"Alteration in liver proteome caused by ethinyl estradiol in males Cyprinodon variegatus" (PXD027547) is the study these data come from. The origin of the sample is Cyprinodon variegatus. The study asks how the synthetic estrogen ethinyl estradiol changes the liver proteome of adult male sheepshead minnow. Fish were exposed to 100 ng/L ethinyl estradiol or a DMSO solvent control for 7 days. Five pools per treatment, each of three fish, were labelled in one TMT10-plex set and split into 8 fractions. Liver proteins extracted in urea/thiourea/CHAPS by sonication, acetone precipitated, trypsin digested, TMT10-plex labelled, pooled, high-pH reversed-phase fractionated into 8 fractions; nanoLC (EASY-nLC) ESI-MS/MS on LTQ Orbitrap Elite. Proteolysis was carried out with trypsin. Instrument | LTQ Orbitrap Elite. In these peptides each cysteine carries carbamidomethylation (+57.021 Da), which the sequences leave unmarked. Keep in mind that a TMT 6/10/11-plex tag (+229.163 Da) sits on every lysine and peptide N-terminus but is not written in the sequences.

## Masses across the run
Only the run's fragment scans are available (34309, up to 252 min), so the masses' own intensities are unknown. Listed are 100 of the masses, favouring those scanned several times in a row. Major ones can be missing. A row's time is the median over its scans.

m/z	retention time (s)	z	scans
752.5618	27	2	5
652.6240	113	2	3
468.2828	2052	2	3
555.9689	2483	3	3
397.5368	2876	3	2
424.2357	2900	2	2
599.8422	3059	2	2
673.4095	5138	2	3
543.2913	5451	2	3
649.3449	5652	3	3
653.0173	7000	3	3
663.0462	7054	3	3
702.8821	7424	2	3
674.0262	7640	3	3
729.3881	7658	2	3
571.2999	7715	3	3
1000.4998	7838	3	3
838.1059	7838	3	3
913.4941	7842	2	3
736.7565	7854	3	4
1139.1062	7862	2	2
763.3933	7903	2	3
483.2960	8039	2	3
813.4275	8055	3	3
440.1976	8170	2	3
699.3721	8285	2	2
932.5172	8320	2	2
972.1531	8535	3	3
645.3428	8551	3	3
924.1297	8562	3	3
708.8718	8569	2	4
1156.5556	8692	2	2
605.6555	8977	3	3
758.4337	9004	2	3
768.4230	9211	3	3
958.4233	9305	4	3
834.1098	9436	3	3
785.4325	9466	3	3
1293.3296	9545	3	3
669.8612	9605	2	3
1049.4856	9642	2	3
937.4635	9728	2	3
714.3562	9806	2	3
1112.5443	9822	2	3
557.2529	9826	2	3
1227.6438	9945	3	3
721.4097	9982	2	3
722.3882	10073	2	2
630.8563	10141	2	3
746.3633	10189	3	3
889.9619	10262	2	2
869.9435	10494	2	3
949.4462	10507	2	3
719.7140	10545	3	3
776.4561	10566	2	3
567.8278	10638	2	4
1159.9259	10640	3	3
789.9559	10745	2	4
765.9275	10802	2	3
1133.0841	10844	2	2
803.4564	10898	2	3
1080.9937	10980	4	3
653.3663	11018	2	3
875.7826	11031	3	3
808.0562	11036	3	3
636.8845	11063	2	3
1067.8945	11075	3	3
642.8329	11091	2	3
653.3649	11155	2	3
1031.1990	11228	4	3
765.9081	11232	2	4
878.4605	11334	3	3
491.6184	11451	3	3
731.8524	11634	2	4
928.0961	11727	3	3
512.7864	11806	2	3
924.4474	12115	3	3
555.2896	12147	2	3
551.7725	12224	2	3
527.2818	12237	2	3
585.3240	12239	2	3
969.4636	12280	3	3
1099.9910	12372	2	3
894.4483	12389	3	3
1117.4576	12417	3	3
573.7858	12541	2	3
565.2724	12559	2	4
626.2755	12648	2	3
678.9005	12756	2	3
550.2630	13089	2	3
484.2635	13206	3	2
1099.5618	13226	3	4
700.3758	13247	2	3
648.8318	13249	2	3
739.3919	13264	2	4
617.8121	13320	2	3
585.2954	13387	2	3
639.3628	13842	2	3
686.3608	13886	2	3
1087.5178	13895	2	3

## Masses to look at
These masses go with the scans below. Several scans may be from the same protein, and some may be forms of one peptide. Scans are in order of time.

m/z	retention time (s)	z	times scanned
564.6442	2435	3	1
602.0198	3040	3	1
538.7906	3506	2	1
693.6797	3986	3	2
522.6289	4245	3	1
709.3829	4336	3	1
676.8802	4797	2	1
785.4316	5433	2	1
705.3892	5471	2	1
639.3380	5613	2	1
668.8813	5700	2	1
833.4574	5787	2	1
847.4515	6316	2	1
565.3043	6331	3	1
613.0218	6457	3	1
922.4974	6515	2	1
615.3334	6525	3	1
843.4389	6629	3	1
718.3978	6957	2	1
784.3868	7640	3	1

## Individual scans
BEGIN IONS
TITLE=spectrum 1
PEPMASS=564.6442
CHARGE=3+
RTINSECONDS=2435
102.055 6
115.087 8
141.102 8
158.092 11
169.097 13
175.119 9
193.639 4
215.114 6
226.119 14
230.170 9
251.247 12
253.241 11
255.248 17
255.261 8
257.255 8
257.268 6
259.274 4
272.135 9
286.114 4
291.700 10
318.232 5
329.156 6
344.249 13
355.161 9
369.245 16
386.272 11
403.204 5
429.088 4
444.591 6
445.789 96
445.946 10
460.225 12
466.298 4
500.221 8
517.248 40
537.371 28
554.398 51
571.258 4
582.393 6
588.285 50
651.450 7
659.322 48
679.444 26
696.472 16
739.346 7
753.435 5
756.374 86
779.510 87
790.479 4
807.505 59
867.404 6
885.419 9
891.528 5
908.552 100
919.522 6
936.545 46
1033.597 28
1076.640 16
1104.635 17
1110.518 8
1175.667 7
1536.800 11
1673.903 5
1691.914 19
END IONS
Interpreted peaks: 102.055 (E immonium), 141.102 (internal PA-CO), 158.092 (y1-NH3), 169.097 (internal PA), 175.119 (y1), 193.639 (b1(2+)), 215.114 (y2-NH3), 226.119 (internal PQ), 230.170 (whole tag), 272.135 (y3-NH3), 291.700 (b3(2+)), 329.156 (y4-NH3), 355.161 (internal PQE), 386.272 (b1), 403.204 (y5), 460.225 (y6), 466.298 (b2-NH3), 500.221 (y7-NH3), 517.248 (y7), 554.398 (a3), 571.258 (y8-NH3), 582.393 (b3), 588.285 (y8), 651.450 (a4), 659.322 (y9), 679.444 (b4), 739.346 (y10-NH3), 756.374 (y10), 779.510 (a5), 790.479 (b5-NH3), 807.505 (b5), 867.404 (y11-H2O), 885.419 (y11), 908.552 (a6), 919.522 (b6-NH3), 936.545 (b6), 1033.597 (b7), 1076.640 (a8), 1104.635 (b8), 1110.518 (y13), 1175.667 (b9), 1691.914 (prec)
Candidates:
1. RPVPQEPAAGGGGGGR (prob. 99%)
From: Derlin (A0A3Q2G197)

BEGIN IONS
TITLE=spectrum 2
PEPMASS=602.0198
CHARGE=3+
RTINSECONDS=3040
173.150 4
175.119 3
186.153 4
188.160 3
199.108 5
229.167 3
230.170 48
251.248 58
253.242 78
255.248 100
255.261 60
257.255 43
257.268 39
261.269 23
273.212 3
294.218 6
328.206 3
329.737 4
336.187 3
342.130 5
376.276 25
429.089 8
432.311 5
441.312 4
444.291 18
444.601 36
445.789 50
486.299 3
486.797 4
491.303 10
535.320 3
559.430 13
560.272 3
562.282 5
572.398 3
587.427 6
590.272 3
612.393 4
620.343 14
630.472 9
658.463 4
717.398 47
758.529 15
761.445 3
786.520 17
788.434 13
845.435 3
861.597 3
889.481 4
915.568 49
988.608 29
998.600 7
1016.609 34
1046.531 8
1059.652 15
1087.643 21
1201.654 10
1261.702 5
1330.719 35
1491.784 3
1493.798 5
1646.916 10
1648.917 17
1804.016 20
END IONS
Interpreted peaks: 230.170 (whole tag), 294.218 (b1(2+)), 329.737 (b2(2+)), 342.130 (internal PED), 376.276 (y1), 491.303 (y2), 535.320 (b6-H2O(2+)), 559.430 (a1), 587.427 (b1), 620.343 (y3), 630.472 (a2), 658.463 (b2), 717.398 (y4), 758.529 (a3), 786.520 (b3), 788.434 (y5), 889.481 (y6), 915.568 (b4), 998.600 (b5-H2O), 1016.609 (b5), 1059.652 (a6), 1087.643 (b6)
Candidates:
1. KAQETAPEDK (prob. 99%)
From: Peptidyl-prolyl cis-trans isomerase D (A0A3Q2FHT8)

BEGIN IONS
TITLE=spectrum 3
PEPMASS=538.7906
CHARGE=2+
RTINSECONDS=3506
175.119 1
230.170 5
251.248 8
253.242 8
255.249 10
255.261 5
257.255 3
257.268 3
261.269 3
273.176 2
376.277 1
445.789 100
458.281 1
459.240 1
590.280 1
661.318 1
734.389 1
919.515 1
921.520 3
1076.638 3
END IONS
Interpreted peaks: 175.119 (y1), 230.170 (whole tag), 459.240 (b2), 590.280 (b3), 661.318 (b4)
Candidates:
1. DNMALQR (prob. 60%)
From: Stress-70 protein, mitochondrial (A0A3Q2G7D8), if the peptide is right

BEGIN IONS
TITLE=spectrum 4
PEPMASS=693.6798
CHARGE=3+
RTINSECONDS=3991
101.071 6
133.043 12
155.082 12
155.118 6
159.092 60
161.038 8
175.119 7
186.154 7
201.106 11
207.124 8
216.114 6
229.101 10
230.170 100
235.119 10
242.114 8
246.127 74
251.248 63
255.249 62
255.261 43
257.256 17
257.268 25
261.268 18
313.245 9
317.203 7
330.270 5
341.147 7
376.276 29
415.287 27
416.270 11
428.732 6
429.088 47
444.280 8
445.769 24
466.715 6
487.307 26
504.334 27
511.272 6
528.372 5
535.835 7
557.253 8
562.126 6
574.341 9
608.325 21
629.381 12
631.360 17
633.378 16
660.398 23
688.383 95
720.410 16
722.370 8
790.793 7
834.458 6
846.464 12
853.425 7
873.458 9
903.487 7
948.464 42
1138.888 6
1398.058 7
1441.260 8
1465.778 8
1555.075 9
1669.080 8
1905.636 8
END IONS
Interpreted peaks: 101.071 (Q immonium), 159.092 (W immonium), 175.119 (y1), 230.170 (whole tag), 317.203 (b1), 341.147 (internal PEN), 416.270 (b2), 487.307 (b3), 511.272 (y4), 574.341 (b4), 608.325 (y5), 631.360 (b5), 688.383 (b6), 722.370 (y6), 948.464 (y8)
Candidates:
1. SVASGGWQEPENPHAQR (prob. 99%)
From: Dynactin subunit 4 (A0A3Q2CZL2)

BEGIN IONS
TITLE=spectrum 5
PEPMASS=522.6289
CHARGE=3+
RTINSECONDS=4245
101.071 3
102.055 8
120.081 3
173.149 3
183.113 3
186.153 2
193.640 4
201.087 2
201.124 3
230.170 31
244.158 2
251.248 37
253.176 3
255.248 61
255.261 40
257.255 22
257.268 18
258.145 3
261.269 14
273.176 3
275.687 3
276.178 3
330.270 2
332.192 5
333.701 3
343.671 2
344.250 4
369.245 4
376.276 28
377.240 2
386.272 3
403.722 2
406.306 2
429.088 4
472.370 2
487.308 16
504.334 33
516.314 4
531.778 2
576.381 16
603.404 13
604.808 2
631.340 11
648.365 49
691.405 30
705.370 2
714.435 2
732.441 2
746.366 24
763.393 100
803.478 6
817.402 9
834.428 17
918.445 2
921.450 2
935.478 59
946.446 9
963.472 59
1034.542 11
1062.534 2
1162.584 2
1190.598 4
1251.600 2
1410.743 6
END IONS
Interpreted peaks: 101.071 (Q immonium), 102.055 (E immonium), 120.081 (F immonium), 193.640 (b1(2+)), 201.087 (internal AE), 230.170 (whole tag), 244.158 (y2-NH3(2+)), 376.276 (y1), 386.272 (b1), 487.308 (y2-NH3), 504.334 (y2), 516.314 (b2-NH3), 531.778 (b7(2+)), 603.404 (y3), 631.340 (b3-NH3), 648.365 (b3), 714.435 (y4-H2O), 732.441 (y4), 746.366 (b4-NH3), 763.393 (b4), 803.478 (y5), 817.402 (b5-NH3), 834.428 (b5), 935.478 (a6), 946.446 (b6-NH3), 963.472 (b6), 1034.542 (a7), 1062.534 (b7), 1162.584 (y8-H2O), 1190.598 (b8)
Candidates:
1. RFDDAEVQK (prob. 99%)
From: Stress-70 protein, mitochondrial (A0A3Q2G7D8)

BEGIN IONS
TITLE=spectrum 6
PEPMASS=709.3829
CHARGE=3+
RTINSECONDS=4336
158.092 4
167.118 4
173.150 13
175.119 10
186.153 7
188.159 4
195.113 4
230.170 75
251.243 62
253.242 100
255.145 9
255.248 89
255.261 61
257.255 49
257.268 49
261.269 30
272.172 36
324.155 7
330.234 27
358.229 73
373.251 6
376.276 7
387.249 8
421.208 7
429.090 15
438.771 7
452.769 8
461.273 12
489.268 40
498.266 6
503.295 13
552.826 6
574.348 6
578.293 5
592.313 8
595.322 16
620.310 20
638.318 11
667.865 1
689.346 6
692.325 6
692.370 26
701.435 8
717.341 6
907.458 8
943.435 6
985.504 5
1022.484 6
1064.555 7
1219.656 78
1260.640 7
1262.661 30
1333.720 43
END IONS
Interpreted peaks: 158.092 (y1-NH3), 175.119 (y1), 230.170 (whole tag), 255.145 (y2-NH3), 272.172 (y2), 324.155 (internal PPE), 387.249 (b3(2+)), 421.208 (internal PPPE), 452.769 (b4(2+)), 498.266 (y4), 503.295 (b5(2+)), 552.826 (b6(2+)), 578.293 (y5-NH3), 595.322 (y5), 692.370 (y6), 907.458 (y8), 1022.484 (y9), 1219.656 (b7), 1333.720 (b8)
Candidates:
1. GKEMTVDNTPPPEPR (prob. 99%)
From: FinTRIM family, member 82 (A0A3Q2D7F3)

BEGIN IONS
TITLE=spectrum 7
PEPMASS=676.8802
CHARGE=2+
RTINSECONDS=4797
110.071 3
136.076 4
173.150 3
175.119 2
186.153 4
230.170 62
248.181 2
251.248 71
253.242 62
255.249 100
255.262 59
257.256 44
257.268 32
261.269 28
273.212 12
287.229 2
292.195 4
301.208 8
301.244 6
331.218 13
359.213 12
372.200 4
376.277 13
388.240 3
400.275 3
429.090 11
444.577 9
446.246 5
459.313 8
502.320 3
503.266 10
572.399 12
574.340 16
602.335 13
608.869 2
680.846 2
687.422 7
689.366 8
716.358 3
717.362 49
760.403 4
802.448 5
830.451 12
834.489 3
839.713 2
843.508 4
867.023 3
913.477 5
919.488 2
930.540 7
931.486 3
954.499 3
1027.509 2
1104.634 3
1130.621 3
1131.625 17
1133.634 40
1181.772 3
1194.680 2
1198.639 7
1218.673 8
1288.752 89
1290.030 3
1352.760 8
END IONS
Interpreted peaks: 230.170 (whole tag), 331.218 (a1), 359.213 (b1), 376.277 (y1), 446.246 (b2), 459.313 (y2-CH4SO), 503.266 (b3), 572.399 (y3-CH4SO), 574.340 (a4), 602.335 (b4), 687.422 (y4-CH4SO), 689.366 (a5), 717.362 (b5), 802.448 (a6), 830.451 (b6), 843.508 (y6-CH4SO), 930.540 (y7-CH4SO)
Candidates:
1. ESGVDLM[Oxidation]K (prob. 90%)
From: Stress-70 protein, mitochondrial (A0A3Q2G7D8)

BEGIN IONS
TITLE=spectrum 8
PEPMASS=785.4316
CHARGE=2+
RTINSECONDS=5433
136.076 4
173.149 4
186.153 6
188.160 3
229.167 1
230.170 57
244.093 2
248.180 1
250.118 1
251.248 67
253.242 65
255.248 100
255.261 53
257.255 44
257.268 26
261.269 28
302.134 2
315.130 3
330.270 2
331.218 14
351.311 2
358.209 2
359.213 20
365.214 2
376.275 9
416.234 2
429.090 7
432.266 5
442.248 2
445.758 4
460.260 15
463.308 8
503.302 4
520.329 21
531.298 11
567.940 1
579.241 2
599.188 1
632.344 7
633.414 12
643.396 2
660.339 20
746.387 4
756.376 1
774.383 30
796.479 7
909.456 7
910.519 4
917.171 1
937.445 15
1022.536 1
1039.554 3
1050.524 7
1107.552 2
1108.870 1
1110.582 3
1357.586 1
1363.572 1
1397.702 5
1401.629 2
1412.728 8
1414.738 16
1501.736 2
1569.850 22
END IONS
Interpreted peaks: 136.076 (Y immonium), 230.170 (whole tag), 302.134 (internal TAE), 315.130 (internal AEN), 331.218 (a1), 359.213 (b1), 376.275 (y1), 432.266 (a2), 442.248 (b2-H2O), 460.260 (b2), 463.308 (y2), 503.302 (a3), 520.329 (y3), 531.298 (b3), 632.344 (a4), 633.414 (y4), 660.339 (b4), 746.387 (a5), 756.376 (b5-H2O), 774.383 (b5), 796.479 (y5), 909.456 (a6), 910.519 (y6), 937.445 (b6), 1022.536 (y7-NH3), 1039.554 (y7), 1050.524 (b7), 1107.552 (b8), 1569.850 (prec)
Candidates:
1. ETAENYLGSK (prob. 99%)
From: Stress-70 protein, mitochondrial (A0A3Q2G7D8)

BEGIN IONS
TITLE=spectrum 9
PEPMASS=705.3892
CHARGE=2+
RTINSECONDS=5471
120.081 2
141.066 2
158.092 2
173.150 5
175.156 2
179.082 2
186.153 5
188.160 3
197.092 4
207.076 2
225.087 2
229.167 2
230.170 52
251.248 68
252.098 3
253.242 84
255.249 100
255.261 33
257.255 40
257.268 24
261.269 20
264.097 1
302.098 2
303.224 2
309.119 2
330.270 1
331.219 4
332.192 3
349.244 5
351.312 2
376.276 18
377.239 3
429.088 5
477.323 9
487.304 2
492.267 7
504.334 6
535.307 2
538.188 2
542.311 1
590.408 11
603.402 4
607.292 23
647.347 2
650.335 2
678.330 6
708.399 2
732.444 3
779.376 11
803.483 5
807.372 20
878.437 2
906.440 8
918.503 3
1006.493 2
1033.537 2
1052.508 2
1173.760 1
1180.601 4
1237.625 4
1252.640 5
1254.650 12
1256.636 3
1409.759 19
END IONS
Relative to scan 5, the neutral mass is about 156.10 Da lighter. Shared peaks include scan 5's y1, y2, y3, y4 and y5. Moved by the same mass: scan 5's b3 to 492.267 (b2 here), b4 to 607.292 (b3 here), b5 to 678.330 (b4 here), b6 to 807.372 (b5 here), b7 to 906.440 (b6 here).
Interpreted peaks: 120.081 (F immonium), 230.170 (whole tag), 349.244 (a1), 376.276 (y1), 377.239 (b1), 487.304 (y2-NH3), 492.267 (b2), 504.334 (y2), 603.402 (y3), 607.292 (b3), 650.335 (a4), 678.330 (b4), 732.444 (y4), 779.376 (a5), 803.483 (y5), 807.372 (b5), 906.440 (b6), 918.503 (y6), 1033.537 (y7), 1409.759 (prec)
Candidates:
1. FDDAEVQK (prob. 99%)
From: Stress-70 protein, mitochondrial (A0A3Q2G7D8)

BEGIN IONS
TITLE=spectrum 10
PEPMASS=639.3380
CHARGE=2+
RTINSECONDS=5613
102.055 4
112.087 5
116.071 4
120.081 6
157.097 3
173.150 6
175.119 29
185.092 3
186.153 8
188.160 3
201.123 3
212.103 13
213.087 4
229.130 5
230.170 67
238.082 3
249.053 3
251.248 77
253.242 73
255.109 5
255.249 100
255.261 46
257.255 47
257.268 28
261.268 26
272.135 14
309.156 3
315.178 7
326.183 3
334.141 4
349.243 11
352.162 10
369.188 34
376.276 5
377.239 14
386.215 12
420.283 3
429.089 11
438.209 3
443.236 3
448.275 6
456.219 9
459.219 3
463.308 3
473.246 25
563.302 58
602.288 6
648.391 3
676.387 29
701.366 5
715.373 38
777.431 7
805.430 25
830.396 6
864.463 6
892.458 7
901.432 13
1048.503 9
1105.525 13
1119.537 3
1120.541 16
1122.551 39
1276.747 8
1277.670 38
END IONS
Interpreted peaks: 102.055 (E immonium), 112.087 (R-NH3 immonium), 120.081 (F immonium), 175.119 (y1), 230.170 (whole tag), 272.135 (y2-NH3), 349.243 (a1), 369.188 (y3-NH3), 377.239 (b1), 386.215 (y3), 420.283 (a2), 448.275 (b2), 456.219 (y4-NH3), 473.246 (y4), 563.302 (b3), 602.288 (y5), 648.391 (a4), 676.387 (b4), 715.373 (y6), 777.431 (a5), 805.430 (b5), 830.396 (y7), 864.463 (a6), 892.458 (b6), 901.432 (y8), 1277.670 (prec)
Candidates:
1. FADLESPNR (prob. 99%)
From: Cytosolic non-specific dipeptidase (A0A3Q2FMK7)

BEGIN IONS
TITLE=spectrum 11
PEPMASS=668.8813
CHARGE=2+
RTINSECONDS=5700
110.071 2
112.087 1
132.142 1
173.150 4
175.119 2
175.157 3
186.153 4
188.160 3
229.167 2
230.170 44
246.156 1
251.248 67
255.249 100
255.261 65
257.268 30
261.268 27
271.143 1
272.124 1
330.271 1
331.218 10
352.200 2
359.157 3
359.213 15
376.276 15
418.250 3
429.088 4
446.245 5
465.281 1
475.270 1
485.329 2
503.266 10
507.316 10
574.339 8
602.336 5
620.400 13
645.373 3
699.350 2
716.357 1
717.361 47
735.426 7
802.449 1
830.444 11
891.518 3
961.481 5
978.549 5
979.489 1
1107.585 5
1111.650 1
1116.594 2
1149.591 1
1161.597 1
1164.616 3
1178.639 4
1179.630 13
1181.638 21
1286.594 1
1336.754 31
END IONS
Compared with scan 7, this peptide measures about 16.00 Da lighter. The peaks in common include scan 7's b1, b2, b3, b4, b5, b6 and y1.
Interpreted peaks: 230.170 (whole tag), 272.124 (internal GVD), 331.218 (a1), 359.157 (internal SGVD), 359.213 (b1), 376.276 (y1), 418.250 (a2), 446.245 (b2), 475.270 (a3), 503.266 (b3), 507.316 (y2), 574.339 (a4), 602.336 (b4), 620.400 (y3), 699.350 (b5-H2O), 717.361 (b5), 735.426 (y4), 802.449 (a6), 830.444 (b6), 891.518 (y6), 961.481 (b7), 978.549 (y7), 1336.754 (prec)
Candidates:
1. ESGVDLMK (prob. 99%)
From: Stress-70 protein, mitochondrial (A0A3Q2G7D8)

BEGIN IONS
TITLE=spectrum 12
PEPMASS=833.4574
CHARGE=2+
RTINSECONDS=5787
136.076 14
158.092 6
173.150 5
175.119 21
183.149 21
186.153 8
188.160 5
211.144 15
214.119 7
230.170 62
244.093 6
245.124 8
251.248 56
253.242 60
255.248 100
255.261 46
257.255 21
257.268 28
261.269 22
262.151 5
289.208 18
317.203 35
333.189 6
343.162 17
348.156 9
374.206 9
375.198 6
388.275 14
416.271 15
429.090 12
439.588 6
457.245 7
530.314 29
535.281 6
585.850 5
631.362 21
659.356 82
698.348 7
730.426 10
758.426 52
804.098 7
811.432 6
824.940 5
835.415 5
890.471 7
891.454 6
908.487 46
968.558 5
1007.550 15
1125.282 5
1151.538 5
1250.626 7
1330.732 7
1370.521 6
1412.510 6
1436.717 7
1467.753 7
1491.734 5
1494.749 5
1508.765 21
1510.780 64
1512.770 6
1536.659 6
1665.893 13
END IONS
Interpreted peaks: 136.076 (Y immonium), 158.092 (y1-NH3), 175.119 (y1), 230.170 (whole tag), 245.124 (y2-NH3), 262.151 (y2), 289.208 (a1), 317.203 (b1), 333.189 (y3), 343.162 (internal VNE), 374.206 (internal PIY), 388.275 (a2), 416.271 (b2), 530.314 (b3), 535.281 (y5), 631.362 (a4), 659.356 (b4), 698.348 (y6), 730.426 (a5), 758.426 (b5), 811.432 (y7), 824.940 (prec-NH3(2+)), 890.471 (y8-H2O), 891.454 (y8-NH3), 908.487 (y8), 968.558 (b7), 1007.550 (y9), 1665.893 (prec)
Candidates:
1. SVNEVPIYTTASR (prob. 99%)
From: FinTRIM family, member 82 (A0A3Q2D7F3)

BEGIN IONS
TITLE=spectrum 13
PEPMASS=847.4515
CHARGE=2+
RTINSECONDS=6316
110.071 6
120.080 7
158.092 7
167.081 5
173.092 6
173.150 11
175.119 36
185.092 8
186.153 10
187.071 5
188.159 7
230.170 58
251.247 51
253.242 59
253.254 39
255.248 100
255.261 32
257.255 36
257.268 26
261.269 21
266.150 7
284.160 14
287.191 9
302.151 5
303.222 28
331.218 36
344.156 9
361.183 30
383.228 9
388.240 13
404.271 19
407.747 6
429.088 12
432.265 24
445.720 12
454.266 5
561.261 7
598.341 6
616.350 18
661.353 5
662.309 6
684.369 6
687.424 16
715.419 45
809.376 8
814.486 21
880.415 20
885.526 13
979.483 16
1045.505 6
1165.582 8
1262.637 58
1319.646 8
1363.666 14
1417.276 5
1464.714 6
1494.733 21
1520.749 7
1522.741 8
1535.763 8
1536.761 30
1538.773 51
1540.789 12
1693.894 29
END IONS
Interpreted peaks: 120.080 (F immonium), 158.092 (y1-NH3), 175.119 (y1), 230.170 (whole tag), 266.150 (internal PSV-H2O), 284.160 (internal PSV), 303.222 (a1), 331.218 (b1), 344.156 (y3-NH3), 361.183 (y3), 383.228 (internal PSVV), 404.271 (a2), 432.265 (b2), 454.266 (internal PSVVA), 561.261 (y5), 598.341 (b4-H2O), 616.350 (b4), 662.309 (y6), 687.424 (a5), 715.419 (b5), 809.376 (y7), 814.486 (b6), 880.415 (y8), 885.526 (b7), 979.483 (y9), 1165.582 (y11), 1262.637 (y12), 1693.894 (prec)
Candidates:
1. TTPSVVAFTAEGER (prob. 99%)
From: Stress-70 protein, mitochondrial (A0A3Q2G7D8)

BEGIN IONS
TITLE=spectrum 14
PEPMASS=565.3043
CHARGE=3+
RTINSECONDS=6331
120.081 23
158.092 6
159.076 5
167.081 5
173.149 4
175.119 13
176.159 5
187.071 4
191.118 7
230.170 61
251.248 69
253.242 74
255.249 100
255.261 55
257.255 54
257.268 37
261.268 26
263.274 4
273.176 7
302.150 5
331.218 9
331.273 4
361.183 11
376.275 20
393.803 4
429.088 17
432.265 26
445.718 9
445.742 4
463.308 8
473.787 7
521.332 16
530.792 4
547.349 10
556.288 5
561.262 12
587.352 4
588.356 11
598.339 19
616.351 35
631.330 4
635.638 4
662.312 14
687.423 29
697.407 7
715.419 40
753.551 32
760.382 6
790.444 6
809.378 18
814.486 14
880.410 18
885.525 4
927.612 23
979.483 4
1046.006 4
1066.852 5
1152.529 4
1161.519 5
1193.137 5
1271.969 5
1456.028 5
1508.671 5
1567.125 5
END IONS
The same neutral mass as scan 13, in a different charge state and at about the same time. Shared peaks include that scan's b7, y1, y3, y5, y6, y7, y8 and y9.
Interpreted peaks: 120.081 (F immonium), 158.092 (y1-NH3), 175.119 (y1), 230.170 (whole tag), 331.218 (b1), 361.183 (y3), 432.265 (b2), 561.262 (y5), 588.356 (a4), 598.339 (b4-H2O), 616.351 (b4), 662.312 (y6), 687.423 (a5), 697.407 (b5-H2O), 715.419 (b5), 809.378 (y7), 814.486 (b6), 880.410 (y8), 885.525 (b7), 979.483 (y9)
Candidates:
1. TTPSVVAFTAEGER (prob. 99%)
From: Stress-70 protein, mitochondrial (A0A3Q2G7D8)

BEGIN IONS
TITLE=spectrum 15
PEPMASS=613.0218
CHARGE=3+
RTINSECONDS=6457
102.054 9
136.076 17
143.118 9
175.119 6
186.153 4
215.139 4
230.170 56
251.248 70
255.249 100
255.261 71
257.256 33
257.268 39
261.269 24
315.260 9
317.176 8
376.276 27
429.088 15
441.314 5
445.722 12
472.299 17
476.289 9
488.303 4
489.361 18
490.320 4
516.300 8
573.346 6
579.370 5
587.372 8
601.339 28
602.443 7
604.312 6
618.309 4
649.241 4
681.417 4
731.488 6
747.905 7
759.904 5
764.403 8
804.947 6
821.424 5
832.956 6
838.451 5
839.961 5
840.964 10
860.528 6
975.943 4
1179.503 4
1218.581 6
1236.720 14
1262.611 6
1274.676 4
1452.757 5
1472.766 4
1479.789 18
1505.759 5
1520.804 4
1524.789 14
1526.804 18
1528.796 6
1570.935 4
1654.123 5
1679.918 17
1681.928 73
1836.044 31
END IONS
Interpreted peaks: 102.054 (E immonium), 136.076 (Y immonium), 230.170 (whole tag), 315.260 (a1), 376.276 (y1), 472.299 (b2), 489.361 (y2), 573.346 (a3), 601.339 (b3), 602.443 (y3), 618.309 (b8(2+)), 731.488 (y4), 747.905 (y10(2+)), 764.403 (b4), 821.424 (b5), 860.528 (y5), 1218.581 (b8-NH3), 1236.720 (y8)
Candidates:
1. LEEYGREELLK (prob. 99%)
From: FinTRIM family, member 82 (A0A3Q2D7F3)

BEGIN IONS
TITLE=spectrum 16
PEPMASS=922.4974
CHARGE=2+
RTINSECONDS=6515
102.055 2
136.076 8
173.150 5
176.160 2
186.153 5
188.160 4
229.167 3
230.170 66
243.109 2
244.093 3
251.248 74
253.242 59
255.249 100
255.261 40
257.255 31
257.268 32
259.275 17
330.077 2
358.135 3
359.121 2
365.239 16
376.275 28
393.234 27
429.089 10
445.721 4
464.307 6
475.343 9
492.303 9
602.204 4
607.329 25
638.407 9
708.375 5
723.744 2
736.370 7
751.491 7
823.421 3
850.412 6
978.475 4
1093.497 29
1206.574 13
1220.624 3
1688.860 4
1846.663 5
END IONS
Interpreted peaks: 102.055 (E immonium), 136.076 (Y immonium), 230.170 (whole tag), 358.135 (internal NQD), 359.121 (internal DEN), 365.239 (a1), 376.275 (y1), 393.234 (b1), 464.307 (a2), 475.343 (y2), 492.303 (b2), 607.329 (b3), 638.407 (y3), 708.375 (a4), 736.370 (b4), 751.491 (y4), 850.412 (b5), 978.475 (b6), 1093.497 (b7), 1206.574 (b8), 1220.624 (y8-NH3)
Candidates:
1. YVDENQDLYVK (prob. 99%)
From: Cytosolic non-specific dipeptidase (A0A3Q2FMK7)

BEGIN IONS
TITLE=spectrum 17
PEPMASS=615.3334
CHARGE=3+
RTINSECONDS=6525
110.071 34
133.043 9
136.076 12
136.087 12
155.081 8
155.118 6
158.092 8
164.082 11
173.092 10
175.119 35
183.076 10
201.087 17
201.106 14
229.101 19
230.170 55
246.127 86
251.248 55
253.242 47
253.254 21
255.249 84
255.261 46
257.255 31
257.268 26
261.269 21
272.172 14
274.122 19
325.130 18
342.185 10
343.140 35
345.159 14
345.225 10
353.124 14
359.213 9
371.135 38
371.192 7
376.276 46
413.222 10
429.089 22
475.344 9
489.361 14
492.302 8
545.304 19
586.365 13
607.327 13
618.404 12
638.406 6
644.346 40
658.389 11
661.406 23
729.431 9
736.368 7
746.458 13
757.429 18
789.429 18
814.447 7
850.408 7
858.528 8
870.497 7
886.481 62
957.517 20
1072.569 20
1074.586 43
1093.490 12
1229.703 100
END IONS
Same neutral mass as scan 16, in a different charge state and at about the same time. Shared peaks include scan 16's b2, b3, b4, b5, b7, y1, y2 and y3.
Interpreted peaks: 136.076 (Y immonium), 230.170 (whole tag), 376.276 (y1), 413.222 (y8(3+)), 475.344 (y2), 492.302 (b2), 607.327 (b3), 638.406 (y3), 736.368 (b4), 850.408 (b5), 1093.490 (b7)
Candidates:
1. YVDENQDLYVK (prob. 90%)
From: Cytosolic non-specific dipeptidase (A0A3Q2FMK7)

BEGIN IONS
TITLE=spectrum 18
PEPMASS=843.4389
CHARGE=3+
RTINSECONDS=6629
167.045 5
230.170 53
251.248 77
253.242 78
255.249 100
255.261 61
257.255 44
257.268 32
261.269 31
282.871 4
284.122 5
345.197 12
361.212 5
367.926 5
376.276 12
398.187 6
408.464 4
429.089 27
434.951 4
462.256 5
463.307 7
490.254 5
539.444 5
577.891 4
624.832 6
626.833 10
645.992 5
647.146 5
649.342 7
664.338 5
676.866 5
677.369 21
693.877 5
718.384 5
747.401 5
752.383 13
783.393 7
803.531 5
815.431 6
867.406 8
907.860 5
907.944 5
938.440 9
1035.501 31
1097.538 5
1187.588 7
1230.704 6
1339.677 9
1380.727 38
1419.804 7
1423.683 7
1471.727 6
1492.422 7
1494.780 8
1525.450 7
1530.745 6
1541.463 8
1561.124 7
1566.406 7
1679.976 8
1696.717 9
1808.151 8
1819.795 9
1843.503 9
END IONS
Interpreted peaks: 230.170 (whole tag), 361.212 (b1), 376.276 (y1), 462.256 (a2), 463.307 (y2), 490.254 (b2), 626.833 (b6(2+)), 747.401 (b8(2+)), 752.383 (y4), 867.406 (y5), 938.440 (y6), 1035.501 (y7), 1380.727 (b7)
Candidates:
1. MEEFKEQLPADECSK (prob. 99%)
From: Stress-70 protein, mitochondrial (A0A3Q2G7D8)

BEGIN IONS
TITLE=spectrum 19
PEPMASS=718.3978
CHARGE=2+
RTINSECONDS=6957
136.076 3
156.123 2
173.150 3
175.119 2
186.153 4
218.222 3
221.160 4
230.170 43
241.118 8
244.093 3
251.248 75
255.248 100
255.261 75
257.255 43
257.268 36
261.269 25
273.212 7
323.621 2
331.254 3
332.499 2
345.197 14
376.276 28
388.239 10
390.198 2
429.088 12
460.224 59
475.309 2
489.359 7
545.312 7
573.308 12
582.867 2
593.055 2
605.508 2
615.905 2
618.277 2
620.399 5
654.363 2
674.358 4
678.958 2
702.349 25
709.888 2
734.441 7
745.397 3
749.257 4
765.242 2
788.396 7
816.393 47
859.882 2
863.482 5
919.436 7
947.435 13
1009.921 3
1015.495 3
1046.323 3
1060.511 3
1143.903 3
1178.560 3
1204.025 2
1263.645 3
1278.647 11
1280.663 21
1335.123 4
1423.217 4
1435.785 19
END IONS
Interpreted peaks: 230.170 (whole tag), 345.197 (b1), 376.276 (y1), 460.224 (b2), 489.359 (y2), 545.312 (a3), 573.308 (b3), 620.399 (y3), 674.358 (a4), 702.349 (b4), 709.888 (prec-NH3(2+)), 734.441 (y4), 788.396 (a5), 816.393 (b5), 863.482 (y5), 919.436 (a6), 947.435 (b6), 1060.511 (b7), 1435.785 (prec)
Candidates:
1. DDIENMIK (prob. 99%)
From: Stress-70 protein, mitochondrial (A0A3Q2G7D8)

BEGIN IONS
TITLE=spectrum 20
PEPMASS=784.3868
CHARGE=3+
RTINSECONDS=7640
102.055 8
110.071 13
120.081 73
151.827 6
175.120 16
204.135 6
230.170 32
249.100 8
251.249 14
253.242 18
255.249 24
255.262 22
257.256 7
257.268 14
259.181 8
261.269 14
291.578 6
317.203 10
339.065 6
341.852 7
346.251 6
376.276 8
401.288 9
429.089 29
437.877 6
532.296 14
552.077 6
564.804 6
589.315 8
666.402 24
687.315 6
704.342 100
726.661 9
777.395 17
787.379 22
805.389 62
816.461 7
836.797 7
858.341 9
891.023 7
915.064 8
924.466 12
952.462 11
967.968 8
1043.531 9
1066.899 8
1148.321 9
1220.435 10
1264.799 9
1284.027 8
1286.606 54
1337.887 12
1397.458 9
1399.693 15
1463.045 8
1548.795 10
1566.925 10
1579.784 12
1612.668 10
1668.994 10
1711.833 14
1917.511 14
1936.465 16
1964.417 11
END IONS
Interpreted peaks: 102.055 (E immonium), 110.071 (H immonium), 120.081 (F immonium), 175.120 (y1), 230.170 (whole tag), 317.203 (b1), 401.288 (y3), 532.296 (b3), 589.315 (b4), 666.402 (y5), 687.315 (b5-NH3), 704.342 (b5), 777.395 (a6), 787.379 (b6-H2O), 805.389 (b6), 924.466 (a7), 952.462 (b7), 1043.531 (y8), 1286.606 (y11), 1399.693 (y12)
Candidates:
1. STNGDTFLGGEDFDQHLLR (prob. 99%)
From: Stress-70 protein, mitochondrial (A0A3Q2G7D8)

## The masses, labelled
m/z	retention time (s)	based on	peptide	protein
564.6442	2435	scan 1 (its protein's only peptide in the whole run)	RPVPQEPAAGGGGGGR	Derlin (A0A3Q2G197) (rests on one peptide)
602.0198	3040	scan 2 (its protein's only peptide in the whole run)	KAQETAPEDK	Peptidyl-prolyl cis-trans isomerase D (A0A3Q2FHT8) (rests on one peptide)
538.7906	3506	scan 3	DNMALQR (uncertain)	Stress-70 protein, mitochondrial (A0A3Q2G7D8), if the peptide is right
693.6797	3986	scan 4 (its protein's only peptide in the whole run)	SVASGGWQEPENPHAQR	Dynactin subunit 4 (A0A3Q2CZL2) (rests on one peptide)
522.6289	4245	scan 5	RFDDAEVQK	Stress-70 protein, mitochondrial (A0A3Q2G7D8)
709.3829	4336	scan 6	GKEMTVDNTPPPEPR	FinTRIM family, member 82 (A0A3Q2D7F3)
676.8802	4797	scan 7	ESGVDLM[Oxidation]K	Stress-70 protein, mitochondrial (A0A3Q2G7D8)
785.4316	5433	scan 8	ETAENYLGSK	Stress-70 protein, mitochondrial (A0A3Q2G7D8)
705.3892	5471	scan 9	FDDAEVQK	Stress-70 protein, mitochondrial (A0A3Q2G7D8)
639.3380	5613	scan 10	FADLESPNR	Cytosolic non-specific dipeptidase (A0A3Q2FMK7)
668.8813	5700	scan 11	ESGVDLMK	Stress-70 protein, mitochondrial (A0A3Q2G7D8)
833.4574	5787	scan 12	SVNEVPIYTTASR	FinTRIM family, member 82 (A0A3Q2D7F3)
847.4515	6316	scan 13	TTPSVVAFTAEGER	Stress-70 protein, mitochondrial (A0A3Q2G7D8)
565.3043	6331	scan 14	TTPSVVAFTAEGER	Stress-70 protein, mitochondrial (A0A3Q2G7D8)
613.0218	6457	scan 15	LEEYGREELLK	FinTRIM family, member 82 (A0A3Q2D7F3)
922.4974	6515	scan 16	YVDENQDLYVK	Cytosolic non-specific dipeptidase (A0A3Q2FMK7)
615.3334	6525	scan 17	YVDENQDLYVK	Cytosolic non-specific dipeptidase (A0A3Q2FMK7)
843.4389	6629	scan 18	MEEFKEQLPADECSK	Stress-70 protein, mitochondrial (A0A3Q2G7D8)
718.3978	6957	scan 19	DDIENMIK	Stress-70 protein, mitochondrial (A0A3Q2G7D8)
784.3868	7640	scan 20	STNGDTFLGGEDFDQHLLR	Stress-70 protein, mitochondrial (A0A3Q2G7D8)

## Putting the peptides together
- Scans 5, 7, 8, 9, 11, 13, 14, 18, 19 and 20: 8 peptides of Stress-70 protein, mitochondrial (A0A3Q2G7D8). These scans cover residues 85-98, 126-134, 175-184, 265-283, 292-299, 555-562 and 595-609 of its 687 residues. Scan 3 may belong here too.
- Scans 6, 12 and 15: 3 peptides of FinTRIM family, member 82 (A0A3Q2D7F3). These scans cover residues 345-355, 359-371 and 379-393 of its 573 residues.
- Scans 10, 16 and 17: 2 peptides of Cytosolic non-specific dipeptidase (A0A3Q2FMK7). These scans cover residues 10-20 and 365-373 of its 474 residues.